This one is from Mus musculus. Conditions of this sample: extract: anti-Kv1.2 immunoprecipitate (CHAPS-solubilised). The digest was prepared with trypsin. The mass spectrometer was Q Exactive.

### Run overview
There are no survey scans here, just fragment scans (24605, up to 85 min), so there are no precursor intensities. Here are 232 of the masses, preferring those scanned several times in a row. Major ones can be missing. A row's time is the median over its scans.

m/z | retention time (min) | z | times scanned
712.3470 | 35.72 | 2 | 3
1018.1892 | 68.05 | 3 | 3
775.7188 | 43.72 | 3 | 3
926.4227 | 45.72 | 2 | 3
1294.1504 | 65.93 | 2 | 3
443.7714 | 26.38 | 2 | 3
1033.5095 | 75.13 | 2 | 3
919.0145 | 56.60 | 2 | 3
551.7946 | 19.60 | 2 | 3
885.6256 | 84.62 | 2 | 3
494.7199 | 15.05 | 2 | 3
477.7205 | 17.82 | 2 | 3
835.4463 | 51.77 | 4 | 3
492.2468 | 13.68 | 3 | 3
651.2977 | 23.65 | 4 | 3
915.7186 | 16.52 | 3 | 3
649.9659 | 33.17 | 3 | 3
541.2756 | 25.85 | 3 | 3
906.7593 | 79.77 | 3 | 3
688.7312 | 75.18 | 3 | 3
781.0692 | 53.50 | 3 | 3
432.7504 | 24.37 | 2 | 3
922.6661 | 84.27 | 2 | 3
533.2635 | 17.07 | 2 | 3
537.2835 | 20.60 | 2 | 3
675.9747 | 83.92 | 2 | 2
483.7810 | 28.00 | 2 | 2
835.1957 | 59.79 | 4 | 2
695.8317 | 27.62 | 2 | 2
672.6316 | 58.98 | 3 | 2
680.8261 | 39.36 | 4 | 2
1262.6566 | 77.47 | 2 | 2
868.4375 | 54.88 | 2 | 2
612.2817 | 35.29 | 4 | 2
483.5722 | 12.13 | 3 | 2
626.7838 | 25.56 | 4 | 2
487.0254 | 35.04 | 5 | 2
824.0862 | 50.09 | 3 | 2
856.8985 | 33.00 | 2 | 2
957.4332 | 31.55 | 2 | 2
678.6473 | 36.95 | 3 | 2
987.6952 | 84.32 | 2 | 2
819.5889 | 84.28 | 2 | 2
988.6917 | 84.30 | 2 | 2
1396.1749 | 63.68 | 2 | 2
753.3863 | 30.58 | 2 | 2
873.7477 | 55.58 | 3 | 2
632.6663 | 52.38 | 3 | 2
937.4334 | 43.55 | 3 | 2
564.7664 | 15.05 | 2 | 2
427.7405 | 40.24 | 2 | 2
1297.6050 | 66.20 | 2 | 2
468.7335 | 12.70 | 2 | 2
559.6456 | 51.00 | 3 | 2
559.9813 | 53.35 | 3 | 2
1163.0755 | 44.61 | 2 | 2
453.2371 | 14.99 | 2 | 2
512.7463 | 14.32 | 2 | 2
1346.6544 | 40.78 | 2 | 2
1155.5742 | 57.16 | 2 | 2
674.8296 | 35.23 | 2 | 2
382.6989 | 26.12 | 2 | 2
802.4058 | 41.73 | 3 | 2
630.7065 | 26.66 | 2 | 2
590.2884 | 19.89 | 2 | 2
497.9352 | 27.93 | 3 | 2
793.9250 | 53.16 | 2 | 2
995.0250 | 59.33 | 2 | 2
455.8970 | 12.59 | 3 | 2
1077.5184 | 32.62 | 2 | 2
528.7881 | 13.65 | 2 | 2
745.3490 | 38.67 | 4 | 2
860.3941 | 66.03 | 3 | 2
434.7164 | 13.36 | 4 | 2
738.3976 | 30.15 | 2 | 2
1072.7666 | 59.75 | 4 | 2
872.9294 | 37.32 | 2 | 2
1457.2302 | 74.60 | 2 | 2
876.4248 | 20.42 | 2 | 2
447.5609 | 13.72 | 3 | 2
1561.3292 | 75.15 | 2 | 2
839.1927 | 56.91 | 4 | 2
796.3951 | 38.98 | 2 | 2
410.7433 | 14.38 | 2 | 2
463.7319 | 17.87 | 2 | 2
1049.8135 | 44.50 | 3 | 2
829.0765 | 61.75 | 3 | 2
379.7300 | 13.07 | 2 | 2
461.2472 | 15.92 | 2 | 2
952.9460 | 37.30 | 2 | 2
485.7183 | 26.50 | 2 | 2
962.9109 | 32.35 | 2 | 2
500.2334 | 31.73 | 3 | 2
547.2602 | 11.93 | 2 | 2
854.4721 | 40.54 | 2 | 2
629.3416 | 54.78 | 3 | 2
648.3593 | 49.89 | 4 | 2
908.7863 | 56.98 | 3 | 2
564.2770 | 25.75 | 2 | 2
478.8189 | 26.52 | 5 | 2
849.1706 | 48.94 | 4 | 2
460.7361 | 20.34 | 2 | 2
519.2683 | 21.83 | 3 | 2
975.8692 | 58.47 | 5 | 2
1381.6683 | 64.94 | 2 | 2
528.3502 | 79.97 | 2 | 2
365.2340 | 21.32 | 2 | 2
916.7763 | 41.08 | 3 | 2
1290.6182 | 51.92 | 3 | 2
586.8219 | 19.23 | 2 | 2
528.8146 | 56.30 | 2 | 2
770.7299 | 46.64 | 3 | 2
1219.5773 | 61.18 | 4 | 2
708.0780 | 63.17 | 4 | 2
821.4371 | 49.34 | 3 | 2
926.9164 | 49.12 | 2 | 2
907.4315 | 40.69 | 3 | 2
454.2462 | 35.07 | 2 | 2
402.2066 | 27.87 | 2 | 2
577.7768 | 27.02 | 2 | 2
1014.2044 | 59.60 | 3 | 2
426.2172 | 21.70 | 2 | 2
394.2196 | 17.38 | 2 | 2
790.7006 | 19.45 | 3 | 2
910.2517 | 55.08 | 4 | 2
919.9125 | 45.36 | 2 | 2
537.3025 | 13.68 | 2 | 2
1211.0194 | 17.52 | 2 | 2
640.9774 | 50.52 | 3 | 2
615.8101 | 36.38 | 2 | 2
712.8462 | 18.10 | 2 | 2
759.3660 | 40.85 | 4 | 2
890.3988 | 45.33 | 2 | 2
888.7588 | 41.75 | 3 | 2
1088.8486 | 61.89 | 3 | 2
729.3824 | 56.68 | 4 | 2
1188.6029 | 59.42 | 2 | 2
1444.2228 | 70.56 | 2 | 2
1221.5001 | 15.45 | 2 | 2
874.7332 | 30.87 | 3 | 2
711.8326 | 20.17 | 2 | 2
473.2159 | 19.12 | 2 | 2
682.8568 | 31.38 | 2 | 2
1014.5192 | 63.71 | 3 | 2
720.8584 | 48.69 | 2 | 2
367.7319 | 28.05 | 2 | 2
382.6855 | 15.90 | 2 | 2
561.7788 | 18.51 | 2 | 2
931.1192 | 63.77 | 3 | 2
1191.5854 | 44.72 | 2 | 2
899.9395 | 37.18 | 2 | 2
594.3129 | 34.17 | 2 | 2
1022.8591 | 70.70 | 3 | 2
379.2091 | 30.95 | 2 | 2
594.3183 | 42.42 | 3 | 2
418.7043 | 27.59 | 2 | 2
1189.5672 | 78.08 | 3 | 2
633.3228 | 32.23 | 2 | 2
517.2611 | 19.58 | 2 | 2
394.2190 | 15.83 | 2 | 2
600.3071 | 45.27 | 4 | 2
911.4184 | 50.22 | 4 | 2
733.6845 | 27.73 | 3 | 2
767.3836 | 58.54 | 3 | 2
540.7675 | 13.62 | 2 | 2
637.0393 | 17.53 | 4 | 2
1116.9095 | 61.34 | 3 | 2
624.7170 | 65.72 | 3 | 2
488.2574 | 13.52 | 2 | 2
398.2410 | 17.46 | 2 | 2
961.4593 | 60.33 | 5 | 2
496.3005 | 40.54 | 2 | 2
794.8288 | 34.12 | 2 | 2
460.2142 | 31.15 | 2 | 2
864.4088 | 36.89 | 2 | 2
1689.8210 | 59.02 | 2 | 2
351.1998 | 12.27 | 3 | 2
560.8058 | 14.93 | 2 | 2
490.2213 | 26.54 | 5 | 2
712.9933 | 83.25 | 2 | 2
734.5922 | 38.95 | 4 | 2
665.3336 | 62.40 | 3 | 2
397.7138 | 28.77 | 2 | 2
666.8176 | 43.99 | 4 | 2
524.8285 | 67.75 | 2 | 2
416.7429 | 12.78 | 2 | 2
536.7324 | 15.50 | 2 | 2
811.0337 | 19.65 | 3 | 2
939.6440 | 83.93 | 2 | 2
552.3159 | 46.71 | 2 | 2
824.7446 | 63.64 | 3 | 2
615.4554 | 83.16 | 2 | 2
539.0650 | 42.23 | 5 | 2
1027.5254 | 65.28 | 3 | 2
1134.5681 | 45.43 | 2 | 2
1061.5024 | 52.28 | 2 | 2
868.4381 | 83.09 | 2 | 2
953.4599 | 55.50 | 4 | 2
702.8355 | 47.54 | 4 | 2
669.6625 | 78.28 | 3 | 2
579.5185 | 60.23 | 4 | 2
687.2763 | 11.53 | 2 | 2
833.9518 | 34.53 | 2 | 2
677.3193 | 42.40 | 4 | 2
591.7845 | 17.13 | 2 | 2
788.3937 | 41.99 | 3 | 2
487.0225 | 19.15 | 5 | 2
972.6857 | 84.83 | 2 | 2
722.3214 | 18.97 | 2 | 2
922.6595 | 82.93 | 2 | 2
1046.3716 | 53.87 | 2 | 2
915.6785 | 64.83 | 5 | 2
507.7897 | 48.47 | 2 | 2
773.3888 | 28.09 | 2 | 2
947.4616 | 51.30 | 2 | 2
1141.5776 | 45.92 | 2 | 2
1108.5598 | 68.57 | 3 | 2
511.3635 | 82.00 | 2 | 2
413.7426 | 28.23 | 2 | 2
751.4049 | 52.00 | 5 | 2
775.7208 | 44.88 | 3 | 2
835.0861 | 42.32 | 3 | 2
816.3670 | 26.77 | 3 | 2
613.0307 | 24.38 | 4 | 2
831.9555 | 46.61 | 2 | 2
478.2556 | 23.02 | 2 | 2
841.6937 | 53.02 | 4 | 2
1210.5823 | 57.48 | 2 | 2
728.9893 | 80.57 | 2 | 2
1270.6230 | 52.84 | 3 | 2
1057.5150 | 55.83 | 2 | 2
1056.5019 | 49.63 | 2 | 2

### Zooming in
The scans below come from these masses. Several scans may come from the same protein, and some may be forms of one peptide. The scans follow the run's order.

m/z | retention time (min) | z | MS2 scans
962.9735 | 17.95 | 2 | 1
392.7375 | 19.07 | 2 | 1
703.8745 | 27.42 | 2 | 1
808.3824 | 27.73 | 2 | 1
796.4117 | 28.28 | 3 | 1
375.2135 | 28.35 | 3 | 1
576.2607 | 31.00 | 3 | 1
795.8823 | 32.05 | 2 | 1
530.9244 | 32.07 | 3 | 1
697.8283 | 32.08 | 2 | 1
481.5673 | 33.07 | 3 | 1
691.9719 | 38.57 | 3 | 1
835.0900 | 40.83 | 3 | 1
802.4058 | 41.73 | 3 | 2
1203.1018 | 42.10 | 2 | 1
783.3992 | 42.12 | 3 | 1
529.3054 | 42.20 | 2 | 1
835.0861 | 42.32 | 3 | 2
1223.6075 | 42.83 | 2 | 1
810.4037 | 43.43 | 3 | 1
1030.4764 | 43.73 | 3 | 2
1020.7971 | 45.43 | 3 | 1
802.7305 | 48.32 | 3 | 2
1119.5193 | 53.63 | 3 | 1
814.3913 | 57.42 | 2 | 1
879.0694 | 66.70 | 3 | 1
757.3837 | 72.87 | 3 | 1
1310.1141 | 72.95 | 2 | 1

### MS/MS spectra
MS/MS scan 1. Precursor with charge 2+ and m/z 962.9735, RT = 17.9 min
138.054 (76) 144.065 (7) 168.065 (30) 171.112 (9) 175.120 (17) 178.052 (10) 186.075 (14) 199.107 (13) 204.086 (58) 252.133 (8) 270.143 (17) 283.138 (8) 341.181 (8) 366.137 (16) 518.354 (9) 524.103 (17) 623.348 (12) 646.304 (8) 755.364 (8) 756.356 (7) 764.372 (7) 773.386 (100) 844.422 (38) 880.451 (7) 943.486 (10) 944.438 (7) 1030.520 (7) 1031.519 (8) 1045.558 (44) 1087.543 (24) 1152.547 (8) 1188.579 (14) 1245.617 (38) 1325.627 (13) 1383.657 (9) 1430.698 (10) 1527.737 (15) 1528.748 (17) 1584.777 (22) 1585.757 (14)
Call: TPAAGPGQGTGSVAPGTNTQR (confidence 0.99)
Source protein: Transmembrane 217, retrotransposed (Tmem271rt, A0A1Y7VLQ2)
Annotation: 773.386 = y7, 844.422 = y8, 1245.617 = y13, 1087.543 = y11, 1584.777 = y17, 1528.748 = y16 13C, 175.120 = y1, 270.143 = b3, 1527.737 = y16, 1188.579 = y12, 199.107 = b2, 943.486 = y9, 1430.698 = y15, 171.112 = a2, 283.138 = internal PGQ, 341.181 = b4, 1031.519 = y10 13C, 1152.547 = b14, 755.364 = y16-18(2+), 252.133 = b3-18, 1030.520 = y10, 764.372 = y16(2+), 756.356 = y7-17

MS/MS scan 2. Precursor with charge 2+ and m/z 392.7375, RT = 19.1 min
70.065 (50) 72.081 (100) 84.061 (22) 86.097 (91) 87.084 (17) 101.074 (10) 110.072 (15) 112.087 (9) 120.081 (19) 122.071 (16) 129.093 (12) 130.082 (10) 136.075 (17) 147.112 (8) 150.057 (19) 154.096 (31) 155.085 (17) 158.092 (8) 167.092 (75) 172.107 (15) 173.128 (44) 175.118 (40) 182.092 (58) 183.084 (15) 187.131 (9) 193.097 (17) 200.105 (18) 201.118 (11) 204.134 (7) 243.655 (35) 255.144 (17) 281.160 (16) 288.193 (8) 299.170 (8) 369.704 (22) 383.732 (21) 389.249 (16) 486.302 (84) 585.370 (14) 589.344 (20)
Call: no peptide assigned

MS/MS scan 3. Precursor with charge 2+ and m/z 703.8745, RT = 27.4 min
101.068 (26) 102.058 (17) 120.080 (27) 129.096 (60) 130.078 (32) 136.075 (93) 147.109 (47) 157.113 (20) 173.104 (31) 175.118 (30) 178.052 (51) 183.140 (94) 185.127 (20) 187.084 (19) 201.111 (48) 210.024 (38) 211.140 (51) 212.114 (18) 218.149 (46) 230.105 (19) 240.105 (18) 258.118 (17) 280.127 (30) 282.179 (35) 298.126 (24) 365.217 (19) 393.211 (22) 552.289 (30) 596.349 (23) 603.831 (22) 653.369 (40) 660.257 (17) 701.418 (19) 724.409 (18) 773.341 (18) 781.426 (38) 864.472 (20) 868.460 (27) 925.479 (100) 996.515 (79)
Call: EAPLAGSGAGPGPGLR (confidence 0.99)
Source protein: Transmembrane 217, retrotransposed (Tmem271rt, A0A1Y7VLQ2)
Annotation: 925.479 = y11, 996.515 = y12, 653.369 = y7, 781.426 = y9, 282.179 = internal APL, 280.127 = b3-18, 175.118 = y1, 868.460 = y10, 596.349 = y6, 603.831 = y14(2+), 393.211 = b4-18, 724.409 = y8

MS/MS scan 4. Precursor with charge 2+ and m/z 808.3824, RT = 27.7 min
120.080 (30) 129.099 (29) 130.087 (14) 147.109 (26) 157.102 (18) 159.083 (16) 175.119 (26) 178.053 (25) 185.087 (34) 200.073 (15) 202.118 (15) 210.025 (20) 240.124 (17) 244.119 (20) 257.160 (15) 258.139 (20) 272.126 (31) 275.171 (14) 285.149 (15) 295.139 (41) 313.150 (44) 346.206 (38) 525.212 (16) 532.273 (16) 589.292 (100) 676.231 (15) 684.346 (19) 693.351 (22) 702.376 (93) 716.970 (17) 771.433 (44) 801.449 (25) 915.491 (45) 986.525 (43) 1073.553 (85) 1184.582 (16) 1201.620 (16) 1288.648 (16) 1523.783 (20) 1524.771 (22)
Call: DDPSQSANVLGE[Carbamidomethyl]AQK (confidence 0.90)
Source protein: Immunoglobulin G-binding protein A (spa, P38507, Staphylococcus aureus), a common contaminant
Annotation: 589.292 = y5, 702.376 = y6, 1073.553 = y10, 915.491 = y8, 313.150 = internal PSQ, 986.525 = y9, 295.139 = internal PSQ-18, 346.206 = y3, 801.449 = y7, 693.351 = y13(2+), 684.346 = y13-18(2+), 532.273 = y4, 1184.582 = y11-17, 1288.648 = y12, 1201.620 = y11, 257.160 = y2-18, 130.087 = y1-17, 275.171 = y2

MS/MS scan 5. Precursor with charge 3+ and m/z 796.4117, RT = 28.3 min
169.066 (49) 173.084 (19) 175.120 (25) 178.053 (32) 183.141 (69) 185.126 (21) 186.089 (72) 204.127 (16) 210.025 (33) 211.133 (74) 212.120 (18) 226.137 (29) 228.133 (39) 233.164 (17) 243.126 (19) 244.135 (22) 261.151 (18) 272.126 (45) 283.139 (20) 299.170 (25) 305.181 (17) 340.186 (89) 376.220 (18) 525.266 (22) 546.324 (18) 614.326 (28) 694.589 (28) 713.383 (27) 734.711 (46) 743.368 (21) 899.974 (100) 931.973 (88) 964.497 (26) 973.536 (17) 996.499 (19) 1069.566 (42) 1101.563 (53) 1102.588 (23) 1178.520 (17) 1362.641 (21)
Call: GQPLEPKVYTM[Oxidation]GPPREELSSR (confidence 0.90)
Annotation: 899.974 = y16-64(2+), 340.186 = internal PLE, 931.973 = y16(2+), 186.089 = b2, 1101.563 = y19(2+), 734.711 = y19(3+), 1069.566 = y19-64(2+), 964.497 = y17-64(2+), 175.120 = y1, 525.266 = b5, 283.139 = b3, 996.499 = y17(2+)

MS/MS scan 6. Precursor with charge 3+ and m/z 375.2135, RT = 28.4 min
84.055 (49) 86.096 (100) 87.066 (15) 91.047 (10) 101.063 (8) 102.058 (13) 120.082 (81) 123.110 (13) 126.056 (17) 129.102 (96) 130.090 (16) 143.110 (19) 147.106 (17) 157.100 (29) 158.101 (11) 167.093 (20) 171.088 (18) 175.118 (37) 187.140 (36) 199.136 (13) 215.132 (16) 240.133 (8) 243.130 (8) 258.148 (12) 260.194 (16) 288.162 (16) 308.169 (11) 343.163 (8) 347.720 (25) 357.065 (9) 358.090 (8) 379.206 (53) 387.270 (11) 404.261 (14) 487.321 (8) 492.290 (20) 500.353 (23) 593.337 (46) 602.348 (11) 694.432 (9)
Call: YALNLGLGFR (confidence 0.45)
Source protein: ASL1/novel spliced gene fusion protein (C6EQG3), if the peptide is right
Annotation: 86.096 = immonium L/I, 120.082 = immonium F, 379.206 = y3, 175.118 = y1, 492.290 = y4

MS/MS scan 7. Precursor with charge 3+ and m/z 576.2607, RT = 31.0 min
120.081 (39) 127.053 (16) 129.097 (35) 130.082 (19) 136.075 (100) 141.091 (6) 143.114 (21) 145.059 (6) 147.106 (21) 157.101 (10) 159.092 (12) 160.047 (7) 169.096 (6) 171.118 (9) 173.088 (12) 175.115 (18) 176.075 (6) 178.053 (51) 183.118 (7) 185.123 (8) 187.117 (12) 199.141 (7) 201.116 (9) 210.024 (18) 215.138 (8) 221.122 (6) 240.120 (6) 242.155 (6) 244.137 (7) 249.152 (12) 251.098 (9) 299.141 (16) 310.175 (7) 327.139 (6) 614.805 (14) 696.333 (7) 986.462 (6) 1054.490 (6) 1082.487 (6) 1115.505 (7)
Call: GDYYLEGYRDNAYK (confidence 0.90)
Source protein: Protein-L-isoaspartate O-methyltransferase domain-containing protein 1 (Pcmtd1, P59913)
Annotation: 136.075 = immonium Y, 614.805 = y10(2+), 1115.505 = y9, 310.175 = y2, 696.333 = y11(2+), 986.462 = y8, 145.059 = a2

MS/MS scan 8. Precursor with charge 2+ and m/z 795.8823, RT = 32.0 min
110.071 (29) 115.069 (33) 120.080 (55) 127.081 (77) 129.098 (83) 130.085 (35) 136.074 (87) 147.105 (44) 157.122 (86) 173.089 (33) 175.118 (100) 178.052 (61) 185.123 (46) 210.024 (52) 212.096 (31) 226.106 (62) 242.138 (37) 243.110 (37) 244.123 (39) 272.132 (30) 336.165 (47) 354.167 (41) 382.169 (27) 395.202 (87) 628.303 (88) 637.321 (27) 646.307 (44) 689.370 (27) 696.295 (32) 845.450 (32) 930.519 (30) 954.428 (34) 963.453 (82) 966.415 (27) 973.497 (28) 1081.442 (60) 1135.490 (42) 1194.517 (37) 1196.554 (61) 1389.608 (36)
Call: AIDRGDYYLEGYR (confidence 0.99)
Source protein: Protein-L-isoaspartate O-methyltransferase domain-containing protein 1 (Pcmtd1, P59913)
Annotation: 175.118 = y1, 628.303 = b6, 136.074 = immonium Y, 395.202 = y3, 963.453 = y7, 1196.554 = b10, 646.307 = y10(2+), 1135.490 = y9, 1389.608 = y11-17, 954.428 = b8, 637.321 = y5

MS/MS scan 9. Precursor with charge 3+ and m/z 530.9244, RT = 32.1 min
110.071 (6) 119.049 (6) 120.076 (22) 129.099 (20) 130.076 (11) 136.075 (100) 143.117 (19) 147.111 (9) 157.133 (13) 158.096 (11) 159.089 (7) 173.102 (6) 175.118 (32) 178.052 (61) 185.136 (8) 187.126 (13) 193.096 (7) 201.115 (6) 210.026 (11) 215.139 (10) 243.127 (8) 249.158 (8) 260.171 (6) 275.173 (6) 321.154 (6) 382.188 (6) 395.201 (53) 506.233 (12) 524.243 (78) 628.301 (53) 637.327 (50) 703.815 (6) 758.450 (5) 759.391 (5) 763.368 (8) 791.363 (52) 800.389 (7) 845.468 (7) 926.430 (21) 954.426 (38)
Same neutral mass as scan 8, in a different charge state and at about the same time. The peaks in common include scan 8's b6, b8, y1, y3 and y5.
Call: AIDRGDYYLEGYR (confidence 0.99)
Source protein: Protein-L-isoaspartate O-methyltransferase domain-containing protein 1 (Pcmtd1, P59913)
Annotation: 136.075 = immonium Y, 524.243 = y4, 395.201 = y3, 628.301 = b6, 791.363 = b7, 637.327 = y5, 954.426 = b8, 175.118 = y1, 926.430 = a8, 157.133 = a2, 506.233 = y4-18, 763.368 = a7, 800.389 = y6, 321.154 = y2-17, 703.815 = y11(2+)

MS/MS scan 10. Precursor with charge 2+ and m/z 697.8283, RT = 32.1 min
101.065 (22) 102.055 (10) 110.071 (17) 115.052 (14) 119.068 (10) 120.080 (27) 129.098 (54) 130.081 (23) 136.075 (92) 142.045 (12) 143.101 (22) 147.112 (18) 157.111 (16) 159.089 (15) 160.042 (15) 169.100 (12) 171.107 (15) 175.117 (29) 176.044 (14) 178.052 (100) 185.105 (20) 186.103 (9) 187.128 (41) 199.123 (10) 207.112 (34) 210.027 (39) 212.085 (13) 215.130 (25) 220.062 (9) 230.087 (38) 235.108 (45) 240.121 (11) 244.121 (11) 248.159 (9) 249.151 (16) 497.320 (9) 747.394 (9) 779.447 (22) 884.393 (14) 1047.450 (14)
Call: YALYD[Carbamidomethyl]ATYETK (confidence 0.40); YALYDATYE[Carbamidomethyl]TK (confidence 0.35)
Localization is not certain.
Source protein: Cofilin-1 (Cfl1, P18760) (or a close relative), if the peptide is right
Annotation for the leading candidate: 136.075 = immonium Y, 235.108 = b2, 207.112 = a2, 147.112 = y1, 1047.450 = y8, 884.393 = y7, 102.055 = immonium E, 248.159 = y2

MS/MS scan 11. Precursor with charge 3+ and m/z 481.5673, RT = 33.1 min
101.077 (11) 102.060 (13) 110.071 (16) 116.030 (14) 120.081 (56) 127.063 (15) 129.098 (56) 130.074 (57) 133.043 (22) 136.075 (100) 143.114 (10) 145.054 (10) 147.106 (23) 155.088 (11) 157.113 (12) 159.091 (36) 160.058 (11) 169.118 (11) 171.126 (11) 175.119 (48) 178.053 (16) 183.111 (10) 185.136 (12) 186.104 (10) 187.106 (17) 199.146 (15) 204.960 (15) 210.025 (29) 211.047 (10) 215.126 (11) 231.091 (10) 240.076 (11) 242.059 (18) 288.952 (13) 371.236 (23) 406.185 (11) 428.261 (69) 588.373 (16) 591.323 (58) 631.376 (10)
Call: KFTEWC[Carbamidomethyl]YGPVR (confidence 0.90)
Source protein: Transient receptor potential cation channel subfamily V member 2 (Trpv2, Q9WTR1)
Annotation: 136.075 = immonium Y, 428.261 = y4, 591.323 = y5, 130.074 = b2-17(2+), 120.081 = immonium F, 175.119 = y1, 159.091 = immonium W, 371.236 = y3, 133.043 = immonium C(cam)

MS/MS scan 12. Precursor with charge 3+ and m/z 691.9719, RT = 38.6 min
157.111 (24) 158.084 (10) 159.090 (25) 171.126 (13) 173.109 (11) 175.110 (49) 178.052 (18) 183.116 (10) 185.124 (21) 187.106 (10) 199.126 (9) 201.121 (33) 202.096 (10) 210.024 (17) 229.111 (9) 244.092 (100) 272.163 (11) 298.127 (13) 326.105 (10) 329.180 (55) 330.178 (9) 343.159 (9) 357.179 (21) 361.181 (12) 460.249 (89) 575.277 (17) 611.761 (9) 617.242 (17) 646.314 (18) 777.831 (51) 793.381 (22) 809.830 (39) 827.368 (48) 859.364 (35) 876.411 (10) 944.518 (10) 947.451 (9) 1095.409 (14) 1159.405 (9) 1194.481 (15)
Call: unassigned

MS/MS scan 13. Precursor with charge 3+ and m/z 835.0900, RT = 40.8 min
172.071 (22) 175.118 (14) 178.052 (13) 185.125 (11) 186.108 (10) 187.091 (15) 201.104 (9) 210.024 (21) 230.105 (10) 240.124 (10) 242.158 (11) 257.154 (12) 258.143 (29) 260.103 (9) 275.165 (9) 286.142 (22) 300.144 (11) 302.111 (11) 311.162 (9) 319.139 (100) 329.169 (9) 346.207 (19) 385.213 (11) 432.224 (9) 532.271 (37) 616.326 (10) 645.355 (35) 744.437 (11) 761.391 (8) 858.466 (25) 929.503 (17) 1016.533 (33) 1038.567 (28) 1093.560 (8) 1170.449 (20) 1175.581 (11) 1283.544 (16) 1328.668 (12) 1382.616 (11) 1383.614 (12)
Call: NGFIQSLKD[Carbamidomethyl]DPSQSANVLGEAQK (confidence 0.30); NGFIQSLKDD[Carbamidomethyl]PSQSANVLGEAQK (confidence 0.30); NGFIQSLK[Carbamidomethyl]DDPSQSANVLGEAQK (confidence 0.10)
Localization is not certain.
Source protein: Immunoglobulin G-binding protein A (spa, P38507, Staphylococcus aureus), a common contaminant, if the peptide is right
Annotation for the leading candidate: 319.139 = b3, 532.271 = y5, 645.355 = y6, 1016.533 = y10, 258.143 = y2-17, 858.466 = y8, 172.071 = b2, 346.207 = y3, 929.503 = y9, 1328.668 = y13, 302.111 = b3-17, 432.224 = b4

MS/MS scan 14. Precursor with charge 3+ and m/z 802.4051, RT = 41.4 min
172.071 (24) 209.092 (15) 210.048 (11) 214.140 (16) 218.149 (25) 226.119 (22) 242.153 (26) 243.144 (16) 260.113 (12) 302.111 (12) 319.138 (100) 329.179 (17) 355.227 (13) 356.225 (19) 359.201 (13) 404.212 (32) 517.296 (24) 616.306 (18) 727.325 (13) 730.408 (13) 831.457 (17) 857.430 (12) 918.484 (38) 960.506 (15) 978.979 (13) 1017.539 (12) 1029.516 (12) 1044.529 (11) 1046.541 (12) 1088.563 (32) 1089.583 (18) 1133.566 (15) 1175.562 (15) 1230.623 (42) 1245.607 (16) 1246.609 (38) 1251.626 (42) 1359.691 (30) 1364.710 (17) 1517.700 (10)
Call: NGFIQSLKD[Carbamidomethyl]DPSQSTNVLGEAK (confidence 0.35); NGFIQSLKDD[Carbamidomethyl]PSQSTNVLGEAK (confidence 0.35)
Localization is not certain.
Source protein: Immunoglobulin G-binding protein A (spa, P38507, Staphylococcus aureus), a common contaminant, if the peptide is right
Annotation for the leading candidate: 319.138 = b3, 1230.623 = y12, 918.484 = y9, 404.212 = y4, 218.149 = y2, 172.071 = b2, 517.296 = y5, 831.457 = y8, 329.179 = y3-18, 1175.562 = b10, 1133.566 = y11, 978.979 = y18-17(2+), 730.408 = y7, 1029.516 = y10-17, 302.111 = b3-17, 1046.541 = y10, 1517.700 = y14

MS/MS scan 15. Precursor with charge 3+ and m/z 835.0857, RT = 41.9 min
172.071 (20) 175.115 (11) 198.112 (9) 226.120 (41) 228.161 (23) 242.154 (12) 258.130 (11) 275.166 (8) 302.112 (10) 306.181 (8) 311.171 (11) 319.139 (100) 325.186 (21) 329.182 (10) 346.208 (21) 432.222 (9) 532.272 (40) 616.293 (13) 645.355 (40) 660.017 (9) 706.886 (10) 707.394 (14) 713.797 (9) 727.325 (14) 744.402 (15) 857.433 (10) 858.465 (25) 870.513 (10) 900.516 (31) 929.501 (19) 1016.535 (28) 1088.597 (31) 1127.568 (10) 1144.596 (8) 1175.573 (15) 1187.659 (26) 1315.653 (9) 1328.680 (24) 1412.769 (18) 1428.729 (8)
Call: NGFIQSLKD[Carbamidomethyl]DPSQSANVLGEAQK (confidence 0.30); NGFIQSLKDD[Carbamidomethyl]PSQSANVLGEAQK (confidence 0.30); NGFIQSLK[Carbamidomethyl]DDPSQSANVLGEAQK (confidence 0.10)
Localization is not certain.
Source protein: Immunoglobulin G-binding protein A (spa, P38507, Staphylococcus aureus), a common contaminant, if the peptide is right
Annotation for the leading candidate: 319.139 = b3, 645.355 = y6, 532.272 = y5, 1016.535 = y10, 858.465 = y8, 1328.680 = y13, 346.208 = y3, 172.071 = b2, 929.501 = y9, 1175.573 = b10, 329.182 = y3-17, 1127.568 = y11-17, 302.112 = b3-17, 432.222 = b4, 1144.596 = y11

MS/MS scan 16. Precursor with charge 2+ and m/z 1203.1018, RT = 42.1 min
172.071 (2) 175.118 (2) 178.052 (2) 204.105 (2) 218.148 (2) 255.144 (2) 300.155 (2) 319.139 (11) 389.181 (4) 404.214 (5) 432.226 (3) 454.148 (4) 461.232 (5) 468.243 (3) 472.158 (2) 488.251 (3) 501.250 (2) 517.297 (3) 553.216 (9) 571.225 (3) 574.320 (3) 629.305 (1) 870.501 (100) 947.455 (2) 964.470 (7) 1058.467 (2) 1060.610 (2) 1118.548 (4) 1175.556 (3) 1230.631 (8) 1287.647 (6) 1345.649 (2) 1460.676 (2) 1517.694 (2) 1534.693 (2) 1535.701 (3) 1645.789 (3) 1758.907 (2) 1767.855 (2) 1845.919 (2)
Call: NGFIQSLKD[Carbamidomethyl]DPSQSTNVLGEAK (confidence 0.30); NGFIQSLKDDPSQSTNVLGE[Carbamidomethyl]AK (confidence 0.25); NGFIQSLK[Carbamidomethyl]DDPSQSTNVLGEAK (confidence 0.15)
Localization is not certain.
Source protein: Immunoglobulin G-binding protein A (spa, P38507, Staphylococcus aureus), a common contaminant, if the peptide is right
Annotation for the leading candidate: 319.139 = b3, 1230.631 = y12, 404.214 = y4, 1645.789 = y15, 1175.556 = b10, 432.226 = b4, 517.297 = y5, 218.148 = y2, 1845.919 = y17, 1345.649 = y13, 1517.694 = y14, 172.071 = b2, 300.155 = internal LGE, 1758.907 = y16, 629.305 = b6-18

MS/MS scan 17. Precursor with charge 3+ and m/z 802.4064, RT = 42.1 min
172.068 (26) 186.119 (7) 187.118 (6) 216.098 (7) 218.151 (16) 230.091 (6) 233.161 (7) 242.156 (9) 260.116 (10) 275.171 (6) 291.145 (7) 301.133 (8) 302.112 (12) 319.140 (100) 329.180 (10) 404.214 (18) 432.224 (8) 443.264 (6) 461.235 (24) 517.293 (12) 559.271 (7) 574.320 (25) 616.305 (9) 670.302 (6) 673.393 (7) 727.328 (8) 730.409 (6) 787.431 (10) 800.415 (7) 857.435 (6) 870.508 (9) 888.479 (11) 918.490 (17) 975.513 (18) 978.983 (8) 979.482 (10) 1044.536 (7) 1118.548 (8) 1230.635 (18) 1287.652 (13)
Call: NGFIQSLKDDPSQSTNVLGE[Carbamidomethyl]AK (confidence 0.70)
Source protein: Immunoglobulin G-binding protein A (spa, P38507, Staphylococcus aureus), a common contaminant, if the peptide is right
Annotation: 319.140 = b3, 574.320 = y5, 461.235 = y4, 404.214 = y3, 975.513 = y9, 218.151 = y2, 1287.652 = y12, 302.112 = b3-17, 329.180 = internal IQS, 979.482 = y18-17(2+) 13C, 787.431 = y7, 1118.548 = b10, 432.224 = b4, 301.133 = b3-18, 978.983 = y18-17(2+), 216.098 = internal QS, 291.145 = a3, 673.393 = y6

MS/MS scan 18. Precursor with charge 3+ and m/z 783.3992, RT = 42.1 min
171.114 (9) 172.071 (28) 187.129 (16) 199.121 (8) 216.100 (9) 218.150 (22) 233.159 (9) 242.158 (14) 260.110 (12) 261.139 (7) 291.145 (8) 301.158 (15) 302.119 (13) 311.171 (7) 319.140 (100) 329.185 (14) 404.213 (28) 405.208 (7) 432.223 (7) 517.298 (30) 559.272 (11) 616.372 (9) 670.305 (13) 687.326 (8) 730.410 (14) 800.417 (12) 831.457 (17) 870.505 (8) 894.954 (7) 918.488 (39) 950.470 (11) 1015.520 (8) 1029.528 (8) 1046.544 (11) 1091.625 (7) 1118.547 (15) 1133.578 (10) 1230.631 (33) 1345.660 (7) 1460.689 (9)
Call: NGFIQSLKDDPSQSTNVLGEAK (confidence 0.99)
Source protein: Immunoglobulin G-binding protein A (spa, P38507, Staphylococcus aureus), a common contaminant
Annotation: 319.140 = b3, 918.488 = y9, 1230.631 = y12, 517.298 = y5, 404.213 = y4, 172.071 = b2, 218.150 = y2, 831.457 = y8, 1118.547 = b10, 730.410 = y7, 329.185 = y3-18, 950.470 = y18-17(2+), 1046.544 = y10, 1133.578 = y11, 1460.689 = y14, 616.372 = y6, 171.114 = internal LG, 1015.520 = y19(2+), 291.145 = a3, 1029.528 = y10-17, 432.223 = b4, 894.954 = y17(2+), 1345.660 = y13

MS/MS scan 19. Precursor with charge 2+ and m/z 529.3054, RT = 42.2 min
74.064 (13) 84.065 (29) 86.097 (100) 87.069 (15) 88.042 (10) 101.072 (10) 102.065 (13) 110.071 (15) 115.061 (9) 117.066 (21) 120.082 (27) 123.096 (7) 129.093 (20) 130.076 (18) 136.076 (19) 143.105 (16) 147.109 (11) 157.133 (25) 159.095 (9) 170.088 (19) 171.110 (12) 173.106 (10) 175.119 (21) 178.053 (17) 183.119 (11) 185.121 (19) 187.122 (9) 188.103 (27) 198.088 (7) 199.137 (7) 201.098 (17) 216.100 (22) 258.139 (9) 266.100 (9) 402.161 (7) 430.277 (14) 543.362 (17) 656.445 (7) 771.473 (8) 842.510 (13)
Call: [Carbamidomethyl]-SAADIIALAR (confidence 0.70)
Source protein: Dihydropyrimidinase-related protein 1 (Crmp1, P97427), if the peptide is right
Annotation: 86.097 = immonium L/I, 188.103 = a2, 216.100 = b2, 117.066 = a1, 175.119 = y1, 543.362 = y5, 430.277 = y4, 842.510 = y8, 771.473 = y7, 402.161 = b4, 656.445 = y6, 198.088 = b2-18

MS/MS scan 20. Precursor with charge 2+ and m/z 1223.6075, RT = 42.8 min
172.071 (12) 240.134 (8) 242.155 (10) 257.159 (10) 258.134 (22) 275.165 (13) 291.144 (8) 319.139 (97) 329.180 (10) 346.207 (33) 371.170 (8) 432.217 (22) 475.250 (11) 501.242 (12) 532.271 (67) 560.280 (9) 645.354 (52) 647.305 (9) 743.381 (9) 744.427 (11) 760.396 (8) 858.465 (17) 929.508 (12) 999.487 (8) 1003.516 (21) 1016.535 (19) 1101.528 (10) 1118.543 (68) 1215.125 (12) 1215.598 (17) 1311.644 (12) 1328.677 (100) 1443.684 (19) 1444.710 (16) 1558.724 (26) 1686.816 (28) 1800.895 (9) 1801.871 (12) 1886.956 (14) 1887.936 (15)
Call: NGFIQSLKDDPSQSANVLGEAQK (confidence 0.99)
Source protein: Immunoglobulin G-binding protein A (spa, P38507, Staphylococcus aureus), a common contaminant
Annotation: 1328.677 = y13, 319.139 = b3, 1118.543 = b10, 532.271 = y5, 645.354 = y6, 346.207 = y3, 1686.816 = y16, 1558.724 = y15, 1003.516 = b9, 1016.535 = y10, 858.465 = y8, 1215.598 = b11, 172.071 = b2, 1311.644 = y13-17, 1801.871 = b17, 929.508 = y9, 475.250 = y4, 744.427 = y7, 329.180 = y3-17, 257.159 = y2-18, 560.280 = b5, 291.144 = a3, 999.487 = y19-17(2+), 760.396 = b7

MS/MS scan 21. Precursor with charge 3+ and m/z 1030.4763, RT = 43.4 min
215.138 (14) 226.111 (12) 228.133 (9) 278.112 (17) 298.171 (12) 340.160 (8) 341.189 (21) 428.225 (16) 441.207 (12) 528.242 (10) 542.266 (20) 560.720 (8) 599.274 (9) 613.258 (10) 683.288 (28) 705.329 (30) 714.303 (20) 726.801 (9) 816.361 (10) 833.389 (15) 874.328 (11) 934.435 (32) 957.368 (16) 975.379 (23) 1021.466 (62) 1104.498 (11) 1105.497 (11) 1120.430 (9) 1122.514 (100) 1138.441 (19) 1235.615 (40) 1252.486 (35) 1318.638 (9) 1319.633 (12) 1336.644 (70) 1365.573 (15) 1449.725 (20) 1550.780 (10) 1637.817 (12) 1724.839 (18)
Call: TPQNSADC[Carbamidomethyl]TYNLSSTLTLTSTQYNSH[Carbamidomethyl]K (confidence 0.60); PTQNSADC[Carbamidomethyl]TYNLSSTLTLTSTQYNSH[Carbamidomethyl]K (confidence 0.15)
These differ by one swap of neighbours.
Annotation for the leading candidate: 1122.514 = y9, 1336.644 = y11, 1021.466 = y8, 1252.486 = b11, 934.435 = y7, 705.329 = y5, 975.379 = b9, 341.189 = y2, 1449.725 = y12, 542.266 = y4, 714.303 = b7, 1138.441 = b10, 1724.839 = y15, 278.112 = internal YN, 957.368 = b9-18, 428.225 = y3, 833.389 = y6, 1365.573 = b12, 215.138 = internal TL, 1637.817 = y14, 1319.633 = y11-17, 441.207 = b4, 1105.497 = y9-17, 874.328 = b8, 1104.498 = y9-18, 528.242 = b5, 1550.780 = y13, 613.258 = internal PQNSAD, 816.361 = y6-17, 599.274 = b6, 1120.430 = b10-18, 1318.638 = y11-18, 228.133 = internal NL, 340.160 = internal PQN

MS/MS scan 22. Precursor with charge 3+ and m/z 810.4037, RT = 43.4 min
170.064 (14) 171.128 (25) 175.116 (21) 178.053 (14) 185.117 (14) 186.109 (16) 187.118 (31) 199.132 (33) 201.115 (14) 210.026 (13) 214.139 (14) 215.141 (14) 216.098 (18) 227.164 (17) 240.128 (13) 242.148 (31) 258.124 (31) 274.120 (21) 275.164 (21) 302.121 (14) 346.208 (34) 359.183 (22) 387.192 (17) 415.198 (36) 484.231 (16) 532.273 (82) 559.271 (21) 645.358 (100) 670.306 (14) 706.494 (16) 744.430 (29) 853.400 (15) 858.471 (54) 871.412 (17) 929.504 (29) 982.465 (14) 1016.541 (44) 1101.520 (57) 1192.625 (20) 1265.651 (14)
Call: N[Ammonia-loss]GFIQSLKDDPSQSANVLGEAQK (confidence 0.40)
Source protein: Immunoglobulin G-binding protein A (spa, P38507, Staphylococcus aureus), a common contaminant, if the peptide is right
Annotation: 645.358 = y6, 532.273 = y5, 1101.520 = b10, 858.471 = y8, 1016.541 = y10, 415.198 = b4, 346.208 = y3, 258.124 = y5-17(2+), 929.504 = y9, 744.430 = y7, 274.120 = a3, 216.098 = internal QS

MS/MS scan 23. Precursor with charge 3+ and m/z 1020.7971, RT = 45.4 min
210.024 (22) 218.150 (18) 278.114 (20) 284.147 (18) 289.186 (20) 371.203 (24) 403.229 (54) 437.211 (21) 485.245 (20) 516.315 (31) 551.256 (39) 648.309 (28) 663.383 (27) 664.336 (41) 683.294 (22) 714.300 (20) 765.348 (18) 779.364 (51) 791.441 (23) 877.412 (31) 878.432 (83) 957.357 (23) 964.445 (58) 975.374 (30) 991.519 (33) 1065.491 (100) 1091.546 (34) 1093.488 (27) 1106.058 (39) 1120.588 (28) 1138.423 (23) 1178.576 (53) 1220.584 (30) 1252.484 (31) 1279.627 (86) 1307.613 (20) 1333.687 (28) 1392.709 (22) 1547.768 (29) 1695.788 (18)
Call: TPQNSADC[Carbamidomethyl]TYNLSS[Formyl]TLTLTSTQYNSHK (confidence 0.35); TPQNSADC[Carbamidomethyl]TYNLS[Formyl]STLTLTSTQYNSHK (confidence 0.35); TPQNSADC[Carbamidomethyl]TYNLSST[Formyl]LTLTSTQYNSHK (confidence 0.20)
Localization is not certain.
Annotation for the leading candidate: 1065.491 = y9, 1279.627 = y11, 964.445 = y8, 1178.576 = y10, 1252.484 = b11, 877.412 = y7, 975.374 = b9, 648.309 = y5, 371.203 = y3, 1392.709 = y12, 485.245 = y4, 278.114 = internal YN, 714.300 = b7

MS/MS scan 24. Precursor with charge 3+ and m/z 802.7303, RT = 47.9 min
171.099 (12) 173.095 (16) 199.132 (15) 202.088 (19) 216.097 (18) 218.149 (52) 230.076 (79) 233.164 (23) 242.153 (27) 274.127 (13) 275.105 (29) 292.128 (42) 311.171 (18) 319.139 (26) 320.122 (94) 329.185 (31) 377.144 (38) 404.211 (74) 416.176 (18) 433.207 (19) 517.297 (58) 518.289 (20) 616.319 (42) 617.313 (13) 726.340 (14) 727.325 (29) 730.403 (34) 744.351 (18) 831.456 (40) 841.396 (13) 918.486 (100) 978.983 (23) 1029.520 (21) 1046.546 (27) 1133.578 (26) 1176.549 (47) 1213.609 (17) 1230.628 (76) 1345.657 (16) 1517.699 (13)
Call: [Carboxymethyl]-NGFIQSLKDDPSQSTNVLGEAK (confidence 0.40); NGFIQSLK[Carboxymethyl]DDPSQSTNVLGEAK (confidence 0.10)
Localization is not certain.
Source protein: Immunoglobulin G-binding protein A (spa, P38507, Staphylococcus aureus), a common contaminant, if the peptide is right
Annotation for the leading candidate: 918.486 = y9, 230.076 = b2, 1230.628 = y12, 404.211 = y4, 517.297 = y5, 218.149 = y2, 1176.549 = b10, 831.456 = y8, 377.144 = b3, 730.403 = y7, 329.185 = y3-18, 1046.546 = y10, 1133.578 = y11, 1029.520 = y10-17, 216.097 = internal QS, 1213.609 = y12-17, 1345.657 = y13

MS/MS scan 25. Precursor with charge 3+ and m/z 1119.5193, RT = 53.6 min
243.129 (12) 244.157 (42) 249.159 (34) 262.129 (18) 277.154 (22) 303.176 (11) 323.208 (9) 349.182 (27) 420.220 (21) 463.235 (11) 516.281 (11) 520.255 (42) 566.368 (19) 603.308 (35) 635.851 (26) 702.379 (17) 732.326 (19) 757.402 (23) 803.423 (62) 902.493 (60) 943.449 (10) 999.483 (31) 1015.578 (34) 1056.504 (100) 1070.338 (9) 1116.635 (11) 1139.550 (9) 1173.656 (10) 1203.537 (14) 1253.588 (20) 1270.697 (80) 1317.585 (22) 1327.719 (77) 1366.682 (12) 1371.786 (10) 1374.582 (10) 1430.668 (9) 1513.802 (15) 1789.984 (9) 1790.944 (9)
Call: ADNNFNKEQQNAFYEILNM[Oxidation]PNLNE[Carbamidomethyl]EQR (confidence 0.20); ADNNFNKEQQNAFYEILNM[Oxidation]PNLNEE[Carbamidomethyl]QR (confidence 0.20)
Localization is not certain.
Source protein: Immunoglobulin G-binding protein A (spa, P38507, Staphylococcus aureus), a common contaminant, if the peptide is right
Annotation for the leading candidate: 1056.504 = y8, 1317.585 = y10, 1253.588 = y10-64, 732.326 = y5, 1203.537 = y9, 303.176 = y2, 1374.582 = b12, 1430.668 = y11

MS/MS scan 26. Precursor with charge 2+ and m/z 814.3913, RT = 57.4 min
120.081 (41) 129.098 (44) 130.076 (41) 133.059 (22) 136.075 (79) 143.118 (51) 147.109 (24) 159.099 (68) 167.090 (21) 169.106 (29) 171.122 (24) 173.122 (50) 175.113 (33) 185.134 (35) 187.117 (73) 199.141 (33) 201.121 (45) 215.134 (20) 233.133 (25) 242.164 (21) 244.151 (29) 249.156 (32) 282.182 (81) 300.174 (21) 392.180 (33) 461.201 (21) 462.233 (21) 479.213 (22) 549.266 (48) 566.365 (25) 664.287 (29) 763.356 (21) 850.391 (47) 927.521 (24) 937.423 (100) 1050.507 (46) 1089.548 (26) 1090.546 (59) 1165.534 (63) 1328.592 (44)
Call: VSLYDLSSVDSWEK (confidence 0.99)
Source protein: Transient receptor potential cation channel subfamily V member 2 (Trpv2, Q9WTR1)
Annotation: 937.423 = y8, 282.182 = b3-18, 136.075 = immonium Y, 1165.534 = y10, 549.266 = y4, 850.391 = y7, 1050.507 = y9, 1328.592 = y11, 392.180 = internal LYD, 664.287 = y5, 479.213 = internal SLYD, 763.356 = y6, 462.233 = y3

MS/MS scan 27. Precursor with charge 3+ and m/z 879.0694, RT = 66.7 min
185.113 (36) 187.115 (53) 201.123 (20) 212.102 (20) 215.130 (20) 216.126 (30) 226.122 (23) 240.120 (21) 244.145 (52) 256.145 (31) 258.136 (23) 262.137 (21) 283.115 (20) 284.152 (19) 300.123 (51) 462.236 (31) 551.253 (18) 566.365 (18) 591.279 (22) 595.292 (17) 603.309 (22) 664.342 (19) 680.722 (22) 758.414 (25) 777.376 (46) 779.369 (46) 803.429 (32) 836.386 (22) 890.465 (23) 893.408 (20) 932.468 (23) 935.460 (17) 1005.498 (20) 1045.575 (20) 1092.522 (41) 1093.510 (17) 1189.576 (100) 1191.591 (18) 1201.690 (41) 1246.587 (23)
Call: [Carbamidomethyl]-SVSLTC[Carbamidomethyl]M[Oxidation]INGFYPSDISVEWEK (confidence 0.25)
Annotation: 1189.576 = y10, 777.376 = y6, 1092.522 = y9, 462.236 = y3, 890.465 = y7, 226.122 = b2-18, 591.279 = y4, 1005.498 = y8, 595.292 = y10(2+)

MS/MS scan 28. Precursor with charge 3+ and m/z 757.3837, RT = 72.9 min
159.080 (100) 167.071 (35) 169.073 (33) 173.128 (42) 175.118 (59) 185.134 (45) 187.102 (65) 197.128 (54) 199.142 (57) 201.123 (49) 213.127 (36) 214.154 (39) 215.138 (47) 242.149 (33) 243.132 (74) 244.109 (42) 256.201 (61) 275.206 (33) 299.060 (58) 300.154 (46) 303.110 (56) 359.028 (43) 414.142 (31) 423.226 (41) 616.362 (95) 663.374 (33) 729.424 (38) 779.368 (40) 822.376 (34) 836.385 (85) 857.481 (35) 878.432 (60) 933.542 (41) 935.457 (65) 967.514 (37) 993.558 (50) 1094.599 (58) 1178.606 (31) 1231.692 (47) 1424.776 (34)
Call: TDLEM[Oxidation]QIESLTEELAYLKK (confidence 0.40)
Annotation: 1094.599 = y9, 993.558 = y8, 275.206 = y2

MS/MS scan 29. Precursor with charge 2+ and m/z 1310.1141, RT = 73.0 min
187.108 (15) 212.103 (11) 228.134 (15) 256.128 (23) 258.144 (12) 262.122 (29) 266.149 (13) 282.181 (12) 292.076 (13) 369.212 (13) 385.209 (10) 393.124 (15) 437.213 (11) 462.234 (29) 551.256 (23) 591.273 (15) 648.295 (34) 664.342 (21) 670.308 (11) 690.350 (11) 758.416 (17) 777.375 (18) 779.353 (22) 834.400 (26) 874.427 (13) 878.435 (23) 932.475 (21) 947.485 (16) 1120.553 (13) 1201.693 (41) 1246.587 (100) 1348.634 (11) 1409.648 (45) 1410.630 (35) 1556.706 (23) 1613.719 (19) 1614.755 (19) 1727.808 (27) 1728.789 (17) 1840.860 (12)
Call: unknown

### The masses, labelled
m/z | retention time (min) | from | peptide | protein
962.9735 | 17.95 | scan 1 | TPAAGPGQGTGSVAPGTNTQR | Tmem271rt
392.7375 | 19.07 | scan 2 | unassigned | -
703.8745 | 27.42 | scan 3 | EAPLAGSGAGPGPGLR | Tmem271rt
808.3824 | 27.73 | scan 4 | DDPSQSANVLGE[Carbamidomethyl]AQK | spa of Staphylococcus aureus, a contaminant
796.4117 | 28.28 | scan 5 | GQPLEPKVYTM[Oxidation]GPPREELSSR | -
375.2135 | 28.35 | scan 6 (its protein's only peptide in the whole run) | YALNLGLGFR (only a guess) | ASL1/novel spliced gene fusion protein (C6EQG3), if the peptide is right (rests on one peptide)
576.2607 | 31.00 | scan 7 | GDYYLEGYRDNAYK | Pcmtd1
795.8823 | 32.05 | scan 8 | AIDRGDYYLEGYR | Pcmtd1
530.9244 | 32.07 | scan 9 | AIDRGDYYLEGYR | Pcmtd1
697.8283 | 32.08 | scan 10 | YALYD[Carbamidomethyl]ATYETK (only a guess) | Cfl1 (or a close relative), if the peptide is right
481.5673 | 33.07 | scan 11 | KFTEWC[Carbamidomethyl]YGPVR | Trpv2
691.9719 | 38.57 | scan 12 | unassigned | -
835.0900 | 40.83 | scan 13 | NGFIQSLKD[Carbamidomethyl]DPSQSANVLGEAQK (only a guess) | spa of Staphylococcus aureus, a contaminant, if the peptide is right
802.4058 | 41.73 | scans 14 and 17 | NGFIQSLKDDPSQSTNVLGE[Carbamidomethyl]AK (uncertain) | spa of Staphylococcus aureus, a contaminant, if the peptide is right
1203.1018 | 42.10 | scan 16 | NGFIQSLKD[Carbamidomethyl]DPSQSTNVLGEAK (only a guess) | spa of Staphylococcus aureus, a contaminant, if the peptide is right
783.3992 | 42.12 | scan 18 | NGFIQSLKDDPSQSTNVLGEAK | spa of Staphylococcus aureus, a contaminant
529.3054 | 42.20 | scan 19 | [Carbamidomethyl]-SAADIIALAR (uncertain) | Crmp1, if the peptide is right
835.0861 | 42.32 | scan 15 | NGFIQSLKD[Carbamidomethyl]DPSQSANVLGEAQK (only a guess) | spa of Staphylococcus aureus, a contaminant, if the peptide is right
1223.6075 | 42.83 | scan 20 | NGFIQSLKDDPSQSANVLGEAQK | spa of Staphylococcus aureus, a contaminant
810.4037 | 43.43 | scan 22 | N[Ammonia-loss]GFIQSLKDDPSQSANVLGEAQK (only a guess) | spa of Staphylococcus aureus, a contaminant, if the peptide is right
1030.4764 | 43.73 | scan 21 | TPQNSADC[Carbamidomethyl]TYNLSSTLTLTSTQYNSH[Carbamidomethyl]K (uncertain) | -
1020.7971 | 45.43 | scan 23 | TPQNSADC[Carbamidomethyl]TYNLSS[Formyl]TLTLTSTQYNSHK (site uncertain) | -
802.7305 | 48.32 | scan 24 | [Carboxymethyl]-NGFIQSLKDDPSQSTNVLGEAK (only a guess) | spa of Staphylococcus aureus, a contaminant, if the peptide is right
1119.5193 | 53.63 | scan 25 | ADNNFNKEQQNAFYEILNM[Oxidation]PNLNE[Carbamidomethyl]EQR (only a guess) | spa of Staphylococcus aureus, a contaminant, if the peptide is right
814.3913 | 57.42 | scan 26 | VSLYDLSSVDSWEK | Trpv2
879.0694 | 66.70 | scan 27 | [Carbamidomethyl]-SVSLTC[Carbamidomethyl]M[Oxidation]INGFYPSDISVEWEK (only a guess) | -
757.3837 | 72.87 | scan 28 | TDLEM[Oxidation]QIESLTEELAYLKK (only a guess) | -
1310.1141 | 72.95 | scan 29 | unassigned | -

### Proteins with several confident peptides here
- Scans 1 and 3: 2 peptides of Transmembrane 217, retrotransposed (Tmem271rt, A0A1Y7VLQ2). These scans cover residues 76-91 and 164-184 of its 374 residues.
- Scans 4, 18 and 20: 3 peptides of Immunoglobulin G-binding protein A (spa, P38507, Staphylococcus aureus), a common contaminant. These scans cover residues 62-84 and 123-144 of its 508 residues. Scans 13, 14, 15, 16, 17, 22, 24 and 25 may belong here too.
- Scans 7, 8 and 9: 2 peptides of Protein-L-isoaspartate O-methyltransferase domain-containing protein 1 (Pcmtd1, P59913). These scans cover residues 35-52 of its 357 residues.
- Scans 11 and 26: 2 peptides of Transient receptor potential cation channel subfamily V member 2 (Trpv2, Q9WTR1). These scans cover residues 324-348 of its 756 residues.